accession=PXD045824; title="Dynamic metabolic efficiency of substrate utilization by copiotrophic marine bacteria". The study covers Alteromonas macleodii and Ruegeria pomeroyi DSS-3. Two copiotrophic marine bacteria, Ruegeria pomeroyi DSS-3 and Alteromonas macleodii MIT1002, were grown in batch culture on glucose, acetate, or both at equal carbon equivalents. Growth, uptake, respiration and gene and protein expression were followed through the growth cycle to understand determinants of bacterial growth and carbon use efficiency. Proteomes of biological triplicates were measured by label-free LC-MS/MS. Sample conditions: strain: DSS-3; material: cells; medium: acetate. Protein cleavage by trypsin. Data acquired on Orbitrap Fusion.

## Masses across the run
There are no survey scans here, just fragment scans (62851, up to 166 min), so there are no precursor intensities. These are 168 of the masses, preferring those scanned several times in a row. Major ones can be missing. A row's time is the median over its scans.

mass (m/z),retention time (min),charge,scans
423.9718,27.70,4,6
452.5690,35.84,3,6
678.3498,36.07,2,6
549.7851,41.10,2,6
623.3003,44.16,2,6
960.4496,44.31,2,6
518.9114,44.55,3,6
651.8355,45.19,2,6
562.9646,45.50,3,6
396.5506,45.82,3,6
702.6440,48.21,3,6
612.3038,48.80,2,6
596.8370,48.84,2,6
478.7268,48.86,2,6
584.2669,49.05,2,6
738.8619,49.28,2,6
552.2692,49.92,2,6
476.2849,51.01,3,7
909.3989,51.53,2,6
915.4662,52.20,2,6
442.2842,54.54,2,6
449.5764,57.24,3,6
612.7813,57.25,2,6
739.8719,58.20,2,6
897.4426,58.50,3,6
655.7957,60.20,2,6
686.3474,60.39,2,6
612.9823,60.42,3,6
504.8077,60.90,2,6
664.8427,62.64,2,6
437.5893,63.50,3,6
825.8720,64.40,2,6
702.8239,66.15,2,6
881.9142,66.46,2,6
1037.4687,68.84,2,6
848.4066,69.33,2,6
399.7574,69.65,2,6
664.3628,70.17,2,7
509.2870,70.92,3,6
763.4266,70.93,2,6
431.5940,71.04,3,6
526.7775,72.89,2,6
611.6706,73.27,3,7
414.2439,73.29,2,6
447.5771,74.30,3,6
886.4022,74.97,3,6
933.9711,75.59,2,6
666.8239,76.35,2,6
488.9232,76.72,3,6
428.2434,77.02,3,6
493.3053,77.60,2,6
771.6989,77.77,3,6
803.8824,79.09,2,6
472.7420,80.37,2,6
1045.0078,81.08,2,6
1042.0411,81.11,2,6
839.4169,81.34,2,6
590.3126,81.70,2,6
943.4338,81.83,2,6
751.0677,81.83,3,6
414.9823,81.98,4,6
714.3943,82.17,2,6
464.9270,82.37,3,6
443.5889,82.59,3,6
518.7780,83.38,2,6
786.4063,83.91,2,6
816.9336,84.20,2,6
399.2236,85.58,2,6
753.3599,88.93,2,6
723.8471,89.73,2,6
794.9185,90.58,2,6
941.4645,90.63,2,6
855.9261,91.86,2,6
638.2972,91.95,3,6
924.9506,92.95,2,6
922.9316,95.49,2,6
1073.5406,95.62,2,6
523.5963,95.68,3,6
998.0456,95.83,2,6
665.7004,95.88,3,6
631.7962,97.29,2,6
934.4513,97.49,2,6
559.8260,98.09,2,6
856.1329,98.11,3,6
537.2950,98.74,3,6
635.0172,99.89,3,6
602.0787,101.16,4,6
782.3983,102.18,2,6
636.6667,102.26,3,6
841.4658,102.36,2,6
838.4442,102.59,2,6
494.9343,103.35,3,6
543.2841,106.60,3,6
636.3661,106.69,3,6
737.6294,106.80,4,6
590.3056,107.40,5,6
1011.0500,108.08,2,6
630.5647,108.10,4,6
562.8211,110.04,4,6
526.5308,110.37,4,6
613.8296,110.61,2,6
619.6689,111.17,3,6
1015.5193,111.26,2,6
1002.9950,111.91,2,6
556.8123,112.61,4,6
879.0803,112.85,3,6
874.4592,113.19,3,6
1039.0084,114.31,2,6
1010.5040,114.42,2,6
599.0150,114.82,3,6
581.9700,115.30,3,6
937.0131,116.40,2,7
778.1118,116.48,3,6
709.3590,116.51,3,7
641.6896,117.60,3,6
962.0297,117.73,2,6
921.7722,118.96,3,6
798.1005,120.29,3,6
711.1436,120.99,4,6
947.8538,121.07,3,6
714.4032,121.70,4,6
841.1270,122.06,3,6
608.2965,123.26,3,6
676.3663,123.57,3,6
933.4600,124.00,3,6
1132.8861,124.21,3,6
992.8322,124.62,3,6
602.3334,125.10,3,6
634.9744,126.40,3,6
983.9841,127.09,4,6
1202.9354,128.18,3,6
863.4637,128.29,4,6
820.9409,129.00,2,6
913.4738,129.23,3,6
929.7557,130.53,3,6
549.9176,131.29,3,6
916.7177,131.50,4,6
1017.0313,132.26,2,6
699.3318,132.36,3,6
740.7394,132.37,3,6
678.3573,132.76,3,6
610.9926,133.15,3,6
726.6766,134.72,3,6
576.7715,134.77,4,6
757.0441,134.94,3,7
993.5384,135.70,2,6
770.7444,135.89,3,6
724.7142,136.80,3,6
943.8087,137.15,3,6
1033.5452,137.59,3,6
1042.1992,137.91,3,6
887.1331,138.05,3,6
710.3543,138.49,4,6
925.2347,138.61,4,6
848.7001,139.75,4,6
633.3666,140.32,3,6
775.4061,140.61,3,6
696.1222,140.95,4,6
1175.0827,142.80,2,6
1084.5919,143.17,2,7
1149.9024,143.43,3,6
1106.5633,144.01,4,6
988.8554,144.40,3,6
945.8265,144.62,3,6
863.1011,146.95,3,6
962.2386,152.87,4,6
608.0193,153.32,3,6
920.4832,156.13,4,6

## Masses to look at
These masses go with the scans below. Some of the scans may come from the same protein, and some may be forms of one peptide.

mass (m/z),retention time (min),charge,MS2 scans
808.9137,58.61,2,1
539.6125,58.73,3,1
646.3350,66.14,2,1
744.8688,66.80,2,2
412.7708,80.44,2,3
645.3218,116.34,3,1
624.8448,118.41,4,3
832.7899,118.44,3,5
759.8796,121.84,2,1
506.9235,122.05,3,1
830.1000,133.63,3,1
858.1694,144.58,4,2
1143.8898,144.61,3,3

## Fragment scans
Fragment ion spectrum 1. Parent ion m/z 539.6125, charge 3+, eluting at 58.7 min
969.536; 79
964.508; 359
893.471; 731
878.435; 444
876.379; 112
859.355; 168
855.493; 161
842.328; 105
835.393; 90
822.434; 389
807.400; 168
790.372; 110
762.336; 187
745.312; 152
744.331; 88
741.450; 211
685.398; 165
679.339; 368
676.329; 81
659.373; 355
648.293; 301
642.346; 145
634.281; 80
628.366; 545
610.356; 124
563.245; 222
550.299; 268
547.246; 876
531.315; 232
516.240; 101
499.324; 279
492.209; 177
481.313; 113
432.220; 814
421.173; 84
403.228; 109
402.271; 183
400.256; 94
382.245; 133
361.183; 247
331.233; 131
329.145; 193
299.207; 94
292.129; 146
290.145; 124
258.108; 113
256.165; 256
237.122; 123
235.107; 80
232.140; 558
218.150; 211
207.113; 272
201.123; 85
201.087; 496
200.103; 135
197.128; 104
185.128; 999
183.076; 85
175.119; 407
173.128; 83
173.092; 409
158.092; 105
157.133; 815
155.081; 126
ID: KGLTVEINNTDAEGR
How sure: very strong
Fragment annotation:
- y1-NH3, 158.092
- y1, 175.119
- y2, 232.140
- internal AEG, 258.108
- b3, 299.207
- y3, 361.183
- b4-H2O, 382.245
- b4, 400.256
- y4, 432.220
- b5-H2O, 481.313
- b5, 499.324
- y5, 547.246
- b6-H2O, 610.356
- b6, 628.366
- y6, 648.293
- b7, 741.450
- y7-H2O, 744.331
- y7-NH3, 745.312
- y7, 762.336
- b8, 855.493
- y8-NH3, 859.355
- y8, 876.379
- b9, 969.536
Another precursor seems to contribute: LAAYQEAIAK, 2+, precursor 539.30. Ions: b2 185.128, y2 218.150, b3 256.165, y3 331.233, y4 402.271, y5 531.315, y6 659.373, b6 676.329, y7 822.434, y8 893.471, y9 964.508

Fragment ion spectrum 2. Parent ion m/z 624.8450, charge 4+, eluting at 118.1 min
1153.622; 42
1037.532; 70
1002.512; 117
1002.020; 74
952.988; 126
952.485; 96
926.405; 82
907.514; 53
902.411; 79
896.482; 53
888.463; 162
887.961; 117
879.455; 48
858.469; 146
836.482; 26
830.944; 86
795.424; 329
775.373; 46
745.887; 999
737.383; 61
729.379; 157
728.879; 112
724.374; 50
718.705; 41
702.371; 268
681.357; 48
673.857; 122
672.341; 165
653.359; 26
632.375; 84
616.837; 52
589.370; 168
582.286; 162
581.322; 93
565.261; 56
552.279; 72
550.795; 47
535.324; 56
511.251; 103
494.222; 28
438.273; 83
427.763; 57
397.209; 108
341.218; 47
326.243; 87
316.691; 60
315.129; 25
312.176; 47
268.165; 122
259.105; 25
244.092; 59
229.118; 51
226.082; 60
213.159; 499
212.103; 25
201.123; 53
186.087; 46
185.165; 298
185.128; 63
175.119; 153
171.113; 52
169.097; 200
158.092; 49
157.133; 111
ID: VLIPAVENAVSGNAFRPGDILTSR
How sure: very strong
Fragment annotation:
- y1-NH3, 158.092
- internal PA, 169.097
- internal AV, 171.113
- y1, 175.119
- a2, 185.165
- internal NA, 186.087
- internal VE-CO, 201.123
- b2, 213.159
- internal EN-H2O, 226.082
- internal VE, 229.118
- internal EN, 244.092
- internal SGN, 259.105
- internal PAV, 268.165
- internal ENA, 315.129
- b3, 326.243
- internal PAVE, 397.209
- internal PAVEN, 511.251
- y10 2+, 581.322
- internal PAVENA, 582.286
- y5, 589.370
- y11 2+, 616.837
- y12 2+, 673.857
- y13 2+, 702.371
- y21 3+, 724.374
- y14-NH3 2+, 737.383
- y14 2+, 745.887
- y15 2+, 795.424
- y16 2+, 830.944
- b8, 836.482
- y8, 858.469
- y17-NH3 2+, 879.455
- y17 2+, 887.961
- b18-NH3 2+, 888.463
- b9, 907.514
- y18 2+, 952.485
- y18 2+ isotope, 952.988
- y19 2+, 1002.020
- y20 2+, 1037.532

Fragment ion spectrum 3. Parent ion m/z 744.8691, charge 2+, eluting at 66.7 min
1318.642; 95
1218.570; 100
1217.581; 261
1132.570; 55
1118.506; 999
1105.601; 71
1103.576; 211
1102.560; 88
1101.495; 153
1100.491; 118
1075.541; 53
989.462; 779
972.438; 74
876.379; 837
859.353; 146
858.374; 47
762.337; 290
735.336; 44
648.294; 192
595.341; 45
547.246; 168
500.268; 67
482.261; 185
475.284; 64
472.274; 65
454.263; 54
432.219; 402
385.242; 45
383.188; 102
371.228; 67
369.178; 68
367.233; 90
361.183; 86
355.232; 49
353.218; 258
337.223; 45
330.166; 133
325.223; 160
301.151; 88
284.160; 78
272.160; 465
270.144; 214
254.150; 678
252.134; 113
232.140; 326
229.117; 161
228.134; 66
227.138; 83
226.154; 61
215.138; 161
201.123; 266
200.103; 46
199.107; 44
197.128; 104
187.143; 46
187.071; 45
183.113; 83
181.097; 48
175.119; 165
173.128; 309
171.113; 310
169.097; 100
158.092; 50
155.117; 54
Compared with scan 1, the neutral mass is about 128.09 Da lighter. The peaks in common include that scan's y1, y2, y3, y4, y5, y6, y7 and y8. Shifted by that mass: that scan's b3 to 171.113 (b2 here), b4 to 272.160 (b3 here), b5 to 371.228 (b4 here), b6 to 500.268 (b5 here).
ID: GLTVEINNTDAEGR
How sure: very strong
Fragment annotation:
- y1-NH3, 158.092
- b2, 171.113
- internal TV-CO, 173.128
- y1, 175.119
- internal TV-H2O, 183.113
- internal DA, 187.071
- internal LT-CO, 187.143
- internal LT-H2O, 197.128
- internal TV, 201.123
- internal LT, 215.138
- internal IN, 228.134
- internal VE, 229.117
- y2, 232.140
- b3-H2O, 254.150
- b3, 272.160
- internal TVE, 330.166
- b4-H2O, 353.218
- y3, 361.183
- b4, 371.228
- y4, 432.219
- a5, 472.274
- b5-H2O, 482.261
- b5, 500.268
- y5, 547.246
- b6-H2O, 595.341
- y6, 648.294
- y7, 762.337
- y8-H2O, 858.374
- y8-NH3, 859.353
- y8, 876.379
- y9-NH3, 972.438
- y9, 989.462
- y10-H2O, 1100.491
- y10-H2O isotope, 1101.495
- y10, 1118.506
- y11, 1217.581

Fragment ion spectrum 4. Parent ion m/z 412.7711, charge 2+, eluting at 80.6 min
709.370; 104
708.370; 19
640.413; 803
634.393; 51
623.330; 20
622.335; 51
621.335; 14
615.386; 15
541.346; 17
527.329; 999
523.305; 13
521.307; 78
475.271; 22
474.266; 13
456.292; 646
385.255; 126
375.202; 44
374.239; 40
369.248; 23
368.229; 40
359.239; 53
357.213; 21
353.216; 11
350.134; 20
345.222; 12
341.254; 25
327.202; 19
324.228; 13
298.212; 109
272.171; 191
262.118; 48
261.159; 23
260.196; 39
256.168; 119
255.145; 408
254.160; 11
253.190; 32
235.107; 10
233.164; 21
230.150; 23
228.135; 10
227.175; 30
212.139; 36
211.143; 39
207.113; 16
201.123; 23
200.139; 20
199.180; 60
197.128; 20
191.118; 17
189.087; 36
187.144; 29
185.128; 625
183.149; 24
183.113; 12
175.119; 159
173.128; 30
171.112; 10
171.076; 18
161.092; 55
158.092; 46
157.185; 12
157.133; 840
ID: ALLAALPR
How sure: very strong
Fragment annotation:
- a2, 157.133
- y1-NH3, 158.092
- y1, 175.119
- internal LP-CO, 183.149
- b2, 185.128
- internal LL-CO, 199.180
- internal LP, 211.143
- internal LL, 227.175
- y2-H2O, 254.160
- y2-NH3, 255.145
- internal LAA, 256.168
- y2, 272.171
- b3, 298.212
- a4, 341.254
- internal AALP, 353.216
- y3-NH3, 368.229
- b4, 369.248
- y3, 385.255
- y4, 456.292
- y5, 527.329
- y6, 640.413
Another precursor seems to contribute: ISFDLAR, 2+, precursor 411.23. Ions: b2 201.123, y3 359.239, y4 474.266, y5 621.335, y6 708.370

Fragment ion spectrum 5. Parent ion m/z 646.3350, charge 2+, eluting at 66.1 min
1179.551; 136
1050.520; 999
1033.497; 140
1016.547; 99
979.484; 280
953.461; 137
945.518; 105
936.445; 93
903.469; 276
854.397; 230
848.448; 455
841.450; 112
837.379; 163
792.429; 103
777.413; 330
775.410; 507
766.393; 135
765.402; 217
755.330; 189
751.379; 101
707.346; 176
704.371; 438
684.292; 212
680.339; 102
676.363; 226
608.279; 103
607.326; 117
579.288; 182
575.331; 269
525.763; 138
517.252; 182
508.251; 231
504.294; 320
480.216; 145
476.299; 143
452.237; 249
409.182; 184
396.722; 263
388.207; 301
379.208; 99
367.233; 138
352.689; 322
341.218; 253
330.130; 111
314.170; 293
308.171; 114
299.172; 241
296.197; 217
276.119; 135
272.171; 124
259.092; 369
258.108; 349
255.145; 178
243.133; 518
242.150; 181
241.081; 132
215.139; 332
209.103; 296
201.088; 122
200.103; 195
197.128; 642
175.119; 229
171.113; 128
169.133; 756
ID: AGLPVVAHAEAQE
How sure: very strong
Fragment annotation:
- b3, 242.150
- y2-H2O, 258.108
- y2-NH3, 259.092
- y2, 276.119
- internal PVV, 296.197
- internal VAH, 308.171
- y3-NH3, 330.130
- internal GLPV, 367.233
- internal VAHA, 379.208
- internal AHAE, 409.182
- internal PVVAH, 504.294
- y10-NH3 2+, 517.252
- y10 2+, 525.763
- internal PVVAHA, 575.331
- y6, 684.292
- y7, 755.330
- y8-NH3, 837.379
- y8, 854.397
- y9-NH3, 936.445
- b10, 945.518
- y9, 953.461
- b11, 1016.547
- y10-NH3, 1033.497
- y10, 1050.520
Another precursor seems to contribute: IEAMATSEALTR, 2+, precursor 646.83. Ions: y1 175.119, b2 243.133, b3 314.170, y6 676.363, y7 777.413, y8 848.448, y9 979.484

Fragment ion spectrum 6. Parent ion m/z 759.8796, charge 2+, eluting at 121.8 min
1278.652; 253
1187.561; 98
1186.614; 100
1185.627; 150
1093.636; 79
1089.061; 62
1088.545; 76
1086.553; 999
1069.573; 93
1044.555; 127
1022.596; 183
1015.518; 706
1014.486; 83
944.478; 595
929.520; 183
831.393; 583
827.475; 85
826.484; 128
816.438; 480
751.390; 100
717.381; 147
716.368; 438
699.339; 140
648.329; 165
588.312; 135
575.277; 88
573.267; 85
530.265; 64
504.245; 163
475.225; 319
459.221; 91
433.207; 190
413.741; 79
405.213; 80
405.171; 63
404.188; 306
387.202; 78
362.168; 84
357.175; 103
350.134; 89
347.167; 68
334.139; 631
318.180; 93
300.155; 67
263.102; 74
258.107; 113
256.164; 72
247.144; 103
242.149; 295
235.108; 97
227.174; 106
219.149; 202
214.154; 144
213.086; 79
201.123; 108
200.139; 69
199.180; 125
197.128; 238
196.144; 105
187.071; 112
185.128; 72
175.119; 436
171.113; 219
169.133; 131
ID: ADFVAALDQLAGGDR
How sure: very strong
Fragment annotation:
- internal VA, 171.113
- y1, 175.119
- internal AL, 185.128
- b2, 187.071
- internal QL-CO, 214.154
- internal FV-CO, 219.149
- internal DF-CO, 235.108
- internal QL, 242.149
- internal FV, 247.144
- internal AAL, 256.164
- internal DF, 263.102
- internal ALD, 300.155
- internal FVA, 318.180
- b3, 334.139
- y3, 347.167
- internal LDQ, 357.175
- internal DFV, 362.168
- y4, 404.188
- a4, 405.213
- b4, 433.207
- y5, 475.225
- b5, 504.245
- b6, 575.277
- y6, 588.312
- y7-NH3, 699.339
- y7, 716.368
- y8, 831.393
- y9, 944.478
- y10, 1015.518
- y11, 1086.553
- y12, 1185.627

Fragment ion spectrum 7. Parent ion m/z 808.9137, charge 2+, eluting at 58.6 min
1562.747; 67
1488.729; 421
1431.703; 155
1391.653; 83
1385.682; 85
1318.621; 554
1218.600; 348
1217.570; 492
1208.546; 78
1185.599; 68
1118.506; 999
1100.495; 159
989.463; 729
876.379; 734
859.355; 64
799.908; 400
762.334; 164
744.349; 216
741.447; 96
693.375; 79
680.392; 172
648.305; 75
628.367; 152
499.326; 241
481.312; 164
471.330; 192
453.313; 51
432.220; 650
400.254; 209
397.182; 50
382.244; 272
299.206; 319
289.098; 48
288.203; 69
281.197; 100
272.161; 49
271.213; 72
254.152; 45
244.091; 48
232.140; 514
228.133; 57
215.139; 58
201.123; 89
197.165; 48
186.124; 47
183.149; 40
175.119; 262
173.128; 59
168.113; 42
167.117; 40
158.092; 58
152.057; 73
Same neutral mass as scan 1, at another charge and at about the same time. The peaks in common include scan 1's b5, b6, b7, y1, y2, y4, y7 and y8.
ID: KGLTVEINNTDAEGR
How sure: very strong
Fragment annotation:
- y1-NH3, 158.092
- b2-H2O, 168.113
- internal TV-CO, 173.128
- y1, 175.119
- b2, 186.124
- internal TV, 201.123
- internal LT, 215.139
- internal IN, 228.133
- y2, 232.140
- internal GLT-H2O, 254.152
- a3, 271.213
- internal GLT, 272.161
- b3-H2O, 281.197
- b3, 299.206
- b4-H2O, 382.244
- b4, 400.254
- y4, 432.220
- a5, 471.330
- b5-H2O, 481.312
- b5, 499.326
- b6, 628.367
- b7, 741.447
- y7, 762.334
- precursor-H2O 2+, 799.908
- y8-NH3, 859.355
- y8, 876.379
- y9, 989.463
- y10-H2O, 1100.495
- y10, 1118.506
- b11, 1185.599
- y11, 1217.570
- y12, 1318.621
- b13, 1385.682
- y13, 1431.703
- y14, 1488.729

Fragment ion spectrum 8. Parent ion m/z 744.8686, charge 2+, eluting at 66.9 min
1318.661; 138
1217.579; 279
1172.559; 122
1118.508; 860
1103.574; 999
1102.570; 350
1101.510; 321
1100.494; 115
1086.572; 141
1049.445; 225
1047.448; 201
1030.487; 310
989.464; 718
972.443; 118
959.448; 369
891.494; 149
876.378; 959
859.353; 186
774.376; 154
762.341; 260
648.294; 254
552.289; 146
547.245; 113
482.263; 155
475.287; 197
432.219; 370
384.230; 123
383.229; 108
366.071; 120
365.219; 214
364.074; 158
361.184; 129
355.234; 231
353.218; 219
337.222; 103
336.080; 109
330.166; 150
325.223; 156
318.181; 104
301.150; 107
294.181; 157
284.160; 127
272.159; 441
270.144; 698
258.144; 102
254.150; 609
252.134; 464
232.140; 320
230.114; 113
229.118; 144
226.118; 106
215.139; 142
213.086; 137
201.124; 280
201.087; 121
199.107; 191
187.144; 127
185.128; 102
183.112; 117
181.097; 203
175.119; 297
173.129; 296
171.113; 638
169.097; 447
Same precursor as scan 3 and at about the same time. Recurring here: that scan's y4, y5, y6, y7, y8, y9, y10 and y11.
ID: GLTVEINNTDAEGR
How sure: very strong
Fragment annotation:
- b2, 171.113
- internal TV-CO, 173.129
- y1, 175.119
- internal TV-H2O, 183.112
- internal LT-CO, 187.144
- internal AE, 201.087
- internal TV, 201.124
- internal LT, 215.139
- internal VE, 229.118
- y2, 232.140
- b3-H2O, 254.150
- b3, 272.159
- internal TVE, 330.166
- b4-H2O, 353.218
- y3, 361.184
- y4, 432.219
- b5-H2O, 482.263
- y5, 547.245
- y6, 648.294
- y7, 762.341
- y8-NH3, 859.353
- y8, 876.378
- y9-NH3, 972.443
- y9, 989.464
- y10-H2O, 1100.494
- y10, 1118.508
- y11, 1217.579

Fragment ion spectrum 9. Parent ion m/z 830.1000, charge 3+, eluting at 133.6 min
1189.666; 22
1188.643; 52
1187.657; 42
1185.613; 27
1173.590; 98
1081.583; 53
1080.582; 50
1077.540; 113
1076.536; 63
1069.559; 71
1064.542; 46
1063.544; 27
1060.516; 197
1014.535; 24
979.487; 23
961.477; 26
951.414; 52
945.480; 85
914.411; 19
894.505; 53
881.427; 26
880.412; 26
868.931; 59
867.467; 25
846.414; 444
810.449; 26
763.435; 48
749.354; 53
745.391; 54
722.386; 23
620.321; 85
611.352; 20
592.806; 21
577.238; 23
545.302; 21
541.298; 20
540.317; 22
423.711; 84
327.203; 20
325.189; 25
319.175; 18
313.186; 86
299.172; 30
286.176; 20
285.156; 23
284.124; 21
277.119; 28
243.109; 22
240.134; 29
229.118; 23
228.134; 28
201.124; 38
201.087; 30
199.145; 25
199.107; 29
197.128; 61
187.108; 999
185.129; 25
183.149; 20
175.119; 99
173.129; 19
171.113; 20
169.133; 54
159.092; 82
ID: LANQLAQAGFTSIIDVPEGMLGSR
How sure: very strong
Fragment annotation:
- y1, 175.119
- b2, 185.129
- internal PEG, 284.124
- b3, 299.172
- internal QLA, 313.186
- y3, 319.175
- y8 2+, 423.711
- b5, 540.317
- b6, 611.352
- y6, 620.321
- b7-NH3, 722.386
- y7, 749.354
- b8, 810.449
- y8, 846.414
- b9, 867.467
- y9, 945.480
- b10, 1014.535
- y10, 1060.516
- y11, 1173.590

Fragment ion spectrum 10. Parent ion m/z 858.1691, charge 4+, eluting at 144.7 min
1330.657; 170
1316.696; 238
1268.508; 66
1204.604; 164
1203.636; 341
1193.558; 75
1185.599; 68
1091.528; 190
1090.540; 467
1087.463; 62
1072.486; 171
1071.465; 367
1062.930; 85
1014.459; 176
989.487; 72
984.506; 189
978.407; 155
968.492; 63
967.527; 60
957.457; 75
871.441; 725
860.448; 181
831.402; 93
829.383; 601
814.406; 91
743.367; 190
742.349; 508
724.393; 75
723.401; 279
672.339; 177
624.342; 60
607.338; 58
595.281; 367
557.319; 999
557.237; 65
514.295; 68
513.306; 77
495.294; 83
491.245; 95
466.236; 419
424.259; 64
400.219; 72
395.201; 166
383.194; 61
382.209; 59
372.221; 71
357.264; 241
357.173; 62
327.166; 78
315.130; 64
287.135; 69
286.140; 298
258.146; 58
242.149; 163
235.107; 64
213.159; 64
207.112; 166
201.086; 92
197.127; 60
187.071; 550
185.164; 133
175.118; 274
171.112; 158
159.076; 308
ID: VAVGPDLAPFYSDDDSAAQALAEAALGAADPVWR
How sure: strong
Fragment annotation:
- b2, 171.112
- y1, 175.118
- internal ALG, 242.149
- internal GAAD, 315.130
- internal GPDL, 383.194
- b5, 424.259
- y4, 557.319
- y5, 672.339
- b8, 723.401
- y7, 814.406
- y8, 871.441
- b10, 967.527

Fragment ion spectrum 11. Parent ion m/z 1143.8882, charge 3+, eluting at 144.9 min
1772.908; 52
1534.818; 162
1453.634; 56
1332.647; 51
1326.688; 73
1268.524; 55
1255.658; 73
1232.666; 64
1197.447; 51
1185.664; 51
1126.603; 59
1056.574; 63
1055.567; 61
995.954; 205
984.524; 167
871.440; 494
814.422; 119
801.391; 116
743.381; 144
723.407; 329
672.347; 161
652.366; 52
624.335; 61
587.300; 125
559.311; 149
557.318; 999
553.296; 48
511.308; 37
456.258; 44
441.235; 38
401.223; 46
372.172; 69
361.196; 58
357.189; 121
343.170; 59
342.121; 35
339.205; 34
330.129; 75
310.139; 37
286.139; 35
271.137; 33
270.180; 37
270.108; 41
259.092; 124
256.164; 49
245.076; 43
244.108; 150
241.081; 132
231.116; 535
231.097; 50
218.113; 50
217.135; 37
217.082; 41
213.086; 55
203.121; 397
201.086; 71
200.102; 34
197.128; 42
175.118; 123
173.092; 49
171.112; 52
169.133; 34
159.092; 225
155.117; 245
The same neutral mass as scan 10, at another charge and at about the same time. The peaks in common include scan 10's b2, b8, y1, y4, y5, y7 and y8.
ID: VAVGPDLAPFYSDDDSAAQALAEAALGAADPVWR
How sure: very strong
Fragment annotation:
- imm. W, 159.092
- internal PV-CO, 169.133
- b2, 171.112
- internal AE-CO, 173.092
- y1, 175.118
- internal PV, 197.128
- internal AQ, 200.102
- internal AE, 201.086
- internal PD, 213.086
- internal ALA, 256.164
- internal GPD, 270.108
- b3, 270.180
- internal AAQ, 271.137
- y2, 361.196
- y4, 557.318
- b7, 652.366
- y5, 672.347
- b8, 723.407
- y6, 743.381
- y7, 814.422
- y8, 871.440
- y9, 984.524
- y10, 1055.567
- y10 isotope, 1056.574
- y11, 1126.603
- y12, 1255.658
- y13, 1326.688
- b13, 1332.647

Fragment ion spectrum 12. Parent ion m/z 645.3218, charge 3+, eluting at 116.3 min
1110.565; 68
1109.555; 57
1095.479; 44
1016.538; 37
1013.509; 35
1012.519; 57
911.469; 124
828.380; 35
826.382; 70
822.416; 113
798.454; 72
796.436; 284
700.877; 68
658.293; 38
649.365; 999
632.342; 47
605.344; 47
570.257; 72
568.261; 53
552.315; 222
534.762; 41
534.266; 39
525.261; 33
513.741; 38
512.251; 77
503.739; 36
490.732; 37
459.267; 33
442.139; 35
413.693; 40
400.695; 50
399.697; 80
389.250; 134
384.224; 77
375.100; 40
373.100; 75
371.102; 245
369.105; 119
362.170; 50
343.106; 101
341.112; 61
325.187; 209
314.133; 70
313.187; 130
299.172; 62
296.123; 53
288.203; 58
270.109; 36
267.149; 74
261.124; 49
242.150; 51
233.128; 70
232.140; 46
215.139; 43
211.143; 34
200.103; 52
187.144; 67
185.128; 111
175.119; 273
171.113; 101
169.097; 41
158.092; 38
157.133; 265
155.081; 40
ID: no peptide assigned

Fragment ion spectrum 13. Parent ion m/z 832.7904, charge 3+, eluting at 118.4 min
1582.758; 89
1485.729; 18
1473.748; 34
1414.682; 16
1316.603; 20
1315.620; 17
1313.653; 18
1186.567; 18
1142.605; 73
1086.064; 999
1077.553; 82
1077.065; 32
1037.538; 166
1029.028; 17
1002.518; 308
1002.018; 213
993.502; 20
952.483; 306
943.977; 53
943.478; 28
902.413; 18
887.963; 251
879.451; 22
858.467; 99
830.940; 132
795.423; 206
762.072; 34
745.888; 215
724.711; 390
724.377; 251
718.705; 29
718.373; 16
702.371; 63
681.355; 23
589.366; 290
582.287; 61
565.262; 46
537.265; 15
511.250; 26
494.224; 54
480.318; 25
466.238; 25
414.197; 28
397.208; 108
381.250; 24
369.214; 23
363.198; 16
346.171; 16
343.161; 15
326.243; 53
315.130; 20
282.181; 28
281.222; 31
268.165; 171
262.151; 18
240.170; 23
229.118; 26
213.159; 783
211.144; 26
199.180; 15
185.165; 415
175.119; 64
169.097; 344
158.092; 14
The same neutral mass as scan 2, in a different charge state and at about the same time. Shared peaks include that scan's y14 2+, y15 2+, y16 2+, y17 2+, y18 2+, y19 2+, y20 2+ and y21 3+.
ID: VLIPAVENAVSGNAFRPGDILTSR
How sure: very strong
Fragment annotation:
- y1-NH3, 158.092
- internal PA, 169.097
- y1, 175.119
- a2, 185.165
- internal IP, 211.144
- b2, 213.159
- internal VE, 229.118
- y2, 262.151
- internal PAV, 268.165
- internal IPA, 282.181
- internal ENA, 315.130
- b3, 326.243
- internal VEN, 343.161
- y3-NH3, 346.171
- y3, 363.198
- internal IPAV, 381.250
- internal PAVE, 397.208
- internal AVEN, 414.197
- internal PAVEN, 511.250
- internal PAVENA, 582.287
- y5, 589.366
- y13 2+, 702.371
- y21 3+, 724.377
- y21 3+ isotope, 724.711
- y14 2+, 745.888
- y22 3+, 762.072
- y15 2+, 795.423
- y16 2+, 830.940
- y8, 858.467
- y17-NH3 2+, 879.451
- y17 2+, 887.963
- y18-H2O 2+, 943.478
- y18-NH3 2+, 943.977
- y18 2+, 952.483
- y19-NH3 2+, 993.502
- y19 2+, 1002.018
- y19 2+ isotope, 1002.518
- y20-NH3 2+, 1029.028
- y20 2+, 1037.538
- y21-H2O 2+, 1077.065
- y21-NH3 2+, 1077.553
- y21 2+, 1086.064
- y22 2+, 1142.605
- y14-NH3, 1473.748

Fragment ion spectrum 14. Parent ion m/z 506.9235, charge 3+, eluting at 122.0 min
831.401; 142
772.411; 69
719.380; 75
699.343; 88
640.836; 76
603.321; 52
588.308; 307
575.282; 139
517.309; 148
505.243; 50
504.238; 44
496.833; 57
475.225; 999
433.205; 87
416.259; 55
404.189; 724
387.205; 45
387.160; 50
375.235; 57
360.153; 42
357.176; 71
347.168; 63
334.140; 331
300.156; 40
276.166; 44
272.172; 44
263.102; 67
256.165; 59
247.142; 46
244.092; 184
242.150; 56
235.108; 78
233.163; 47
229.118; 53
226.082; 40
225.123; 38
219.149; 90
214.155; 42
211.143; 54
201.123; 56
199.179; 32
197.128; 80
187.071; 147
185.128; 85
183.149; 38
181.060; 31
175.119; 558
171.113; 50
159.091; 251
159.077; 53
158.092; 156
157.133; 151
Same neutral mass as scan 6, at another charge and at about the same time. Shared peaks include scan 6's b5, b6, y1, y3, y4, y5, y6 and y8.
ID: ADFVAALDQLAGGDR
How sure: very strong
Fragment annotation:
- internal AL-CO, 157.133
- y1-NH3, 158.092
- a2, 159.077
- internal VA, 171.113
- y1, 175.119
- internal AL, 185.128
- b2, 187.071
- internal LD-CO, 201.123
- internal QL-CO, 214.155
- internal FV-CO, 219.149
- internal LD, 229.118
- internal DF-CO, 235.108
- internal QL, 242.150
- internal DQ, 244.092
- internal FV, 247.142
- internal AAL, 256.165
- internal DF, 263.102
- internal ALD, 300.156
- b3, 334.140
- y3, 347.168
- internal LDQ, 357.176
- y4-NH3, 387.160
- y4, 404.189
- b4, 433.205
- y5, 475.225
- b5, 504.238
- b6, 575.282
- y6, 588.308
- y7-NH3, 699.343
- y8, 831.401

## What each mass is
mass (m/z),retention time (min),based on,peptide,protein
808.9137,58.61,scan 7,KGLTVEINNTDAEGR,Cytosol aminopeptidase family protein (Q5LM47)
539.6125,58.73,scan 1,KGLTVEINNTDAEGR,Cytosol aminopeptidase family protein (Q5LM47)
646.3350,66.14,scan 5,AGLPVVAHAEAQE,Rhodanese domain-containing protein (Q5LPF6)
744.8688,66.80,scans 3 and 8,GLTVEINNTDAEGR,Cytosol aminopeptidase family protein (Q5LM47)
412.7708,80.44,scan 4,ALLAALPR,Cytosol aminopeptidase family protein (Q5LM47)
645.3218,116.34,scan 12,no label,-
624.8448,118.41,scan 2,VLIPAVENAVSGNAFRPGDILTSR,Cytosol aminopeptidase family protein (Q5LM47)
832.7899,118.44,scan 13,VLIPAVENAVSGNAFRPGDILTSR,Cytosol aminopeptidase family protein (Q5LM47)
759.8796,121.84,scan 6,ADFVAALDQLAGGDR,Rhodanese domain-containing protein (Q5LPF6)
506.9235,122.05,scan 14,ADFVAALDQLAGGDR,Rhodanese domain-containing protein (Q5LPF6)
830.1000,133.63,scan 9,LANQLAQAGFTSIIDVPEGMLGSR,Rhodanese domain-containing protein (Q5LPF6)
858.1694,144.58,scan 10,VAVGPDLAPFYSDDDSAAQALAEAALGAADPVWR,Cytosol aminopeptidase family protein (Q5LM47)
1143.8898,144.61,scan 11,VAVGPDLAPFYSDDDSAAQALAEAALGAADPVWR,Cytosol aminopeptidase family protein (Q5LM47)

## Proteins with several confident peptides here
- Scans 1, 2, 3, 4, 7, 8, 10, 11 and 13: 5 peptides of Cytosol aminopeptidase family protein (SPO3717, Q5LM47). These scans cover residues 276-314, 344-377 and 448-455 of its 459 residues.
- Scans 5, 6, 9 and 14: 3 peptides of Rhodanese domain-containing protein (SPO2892, Q5LPF6). These scans cover residues 86-100, 117-140 and 148-160 of its 160 residues.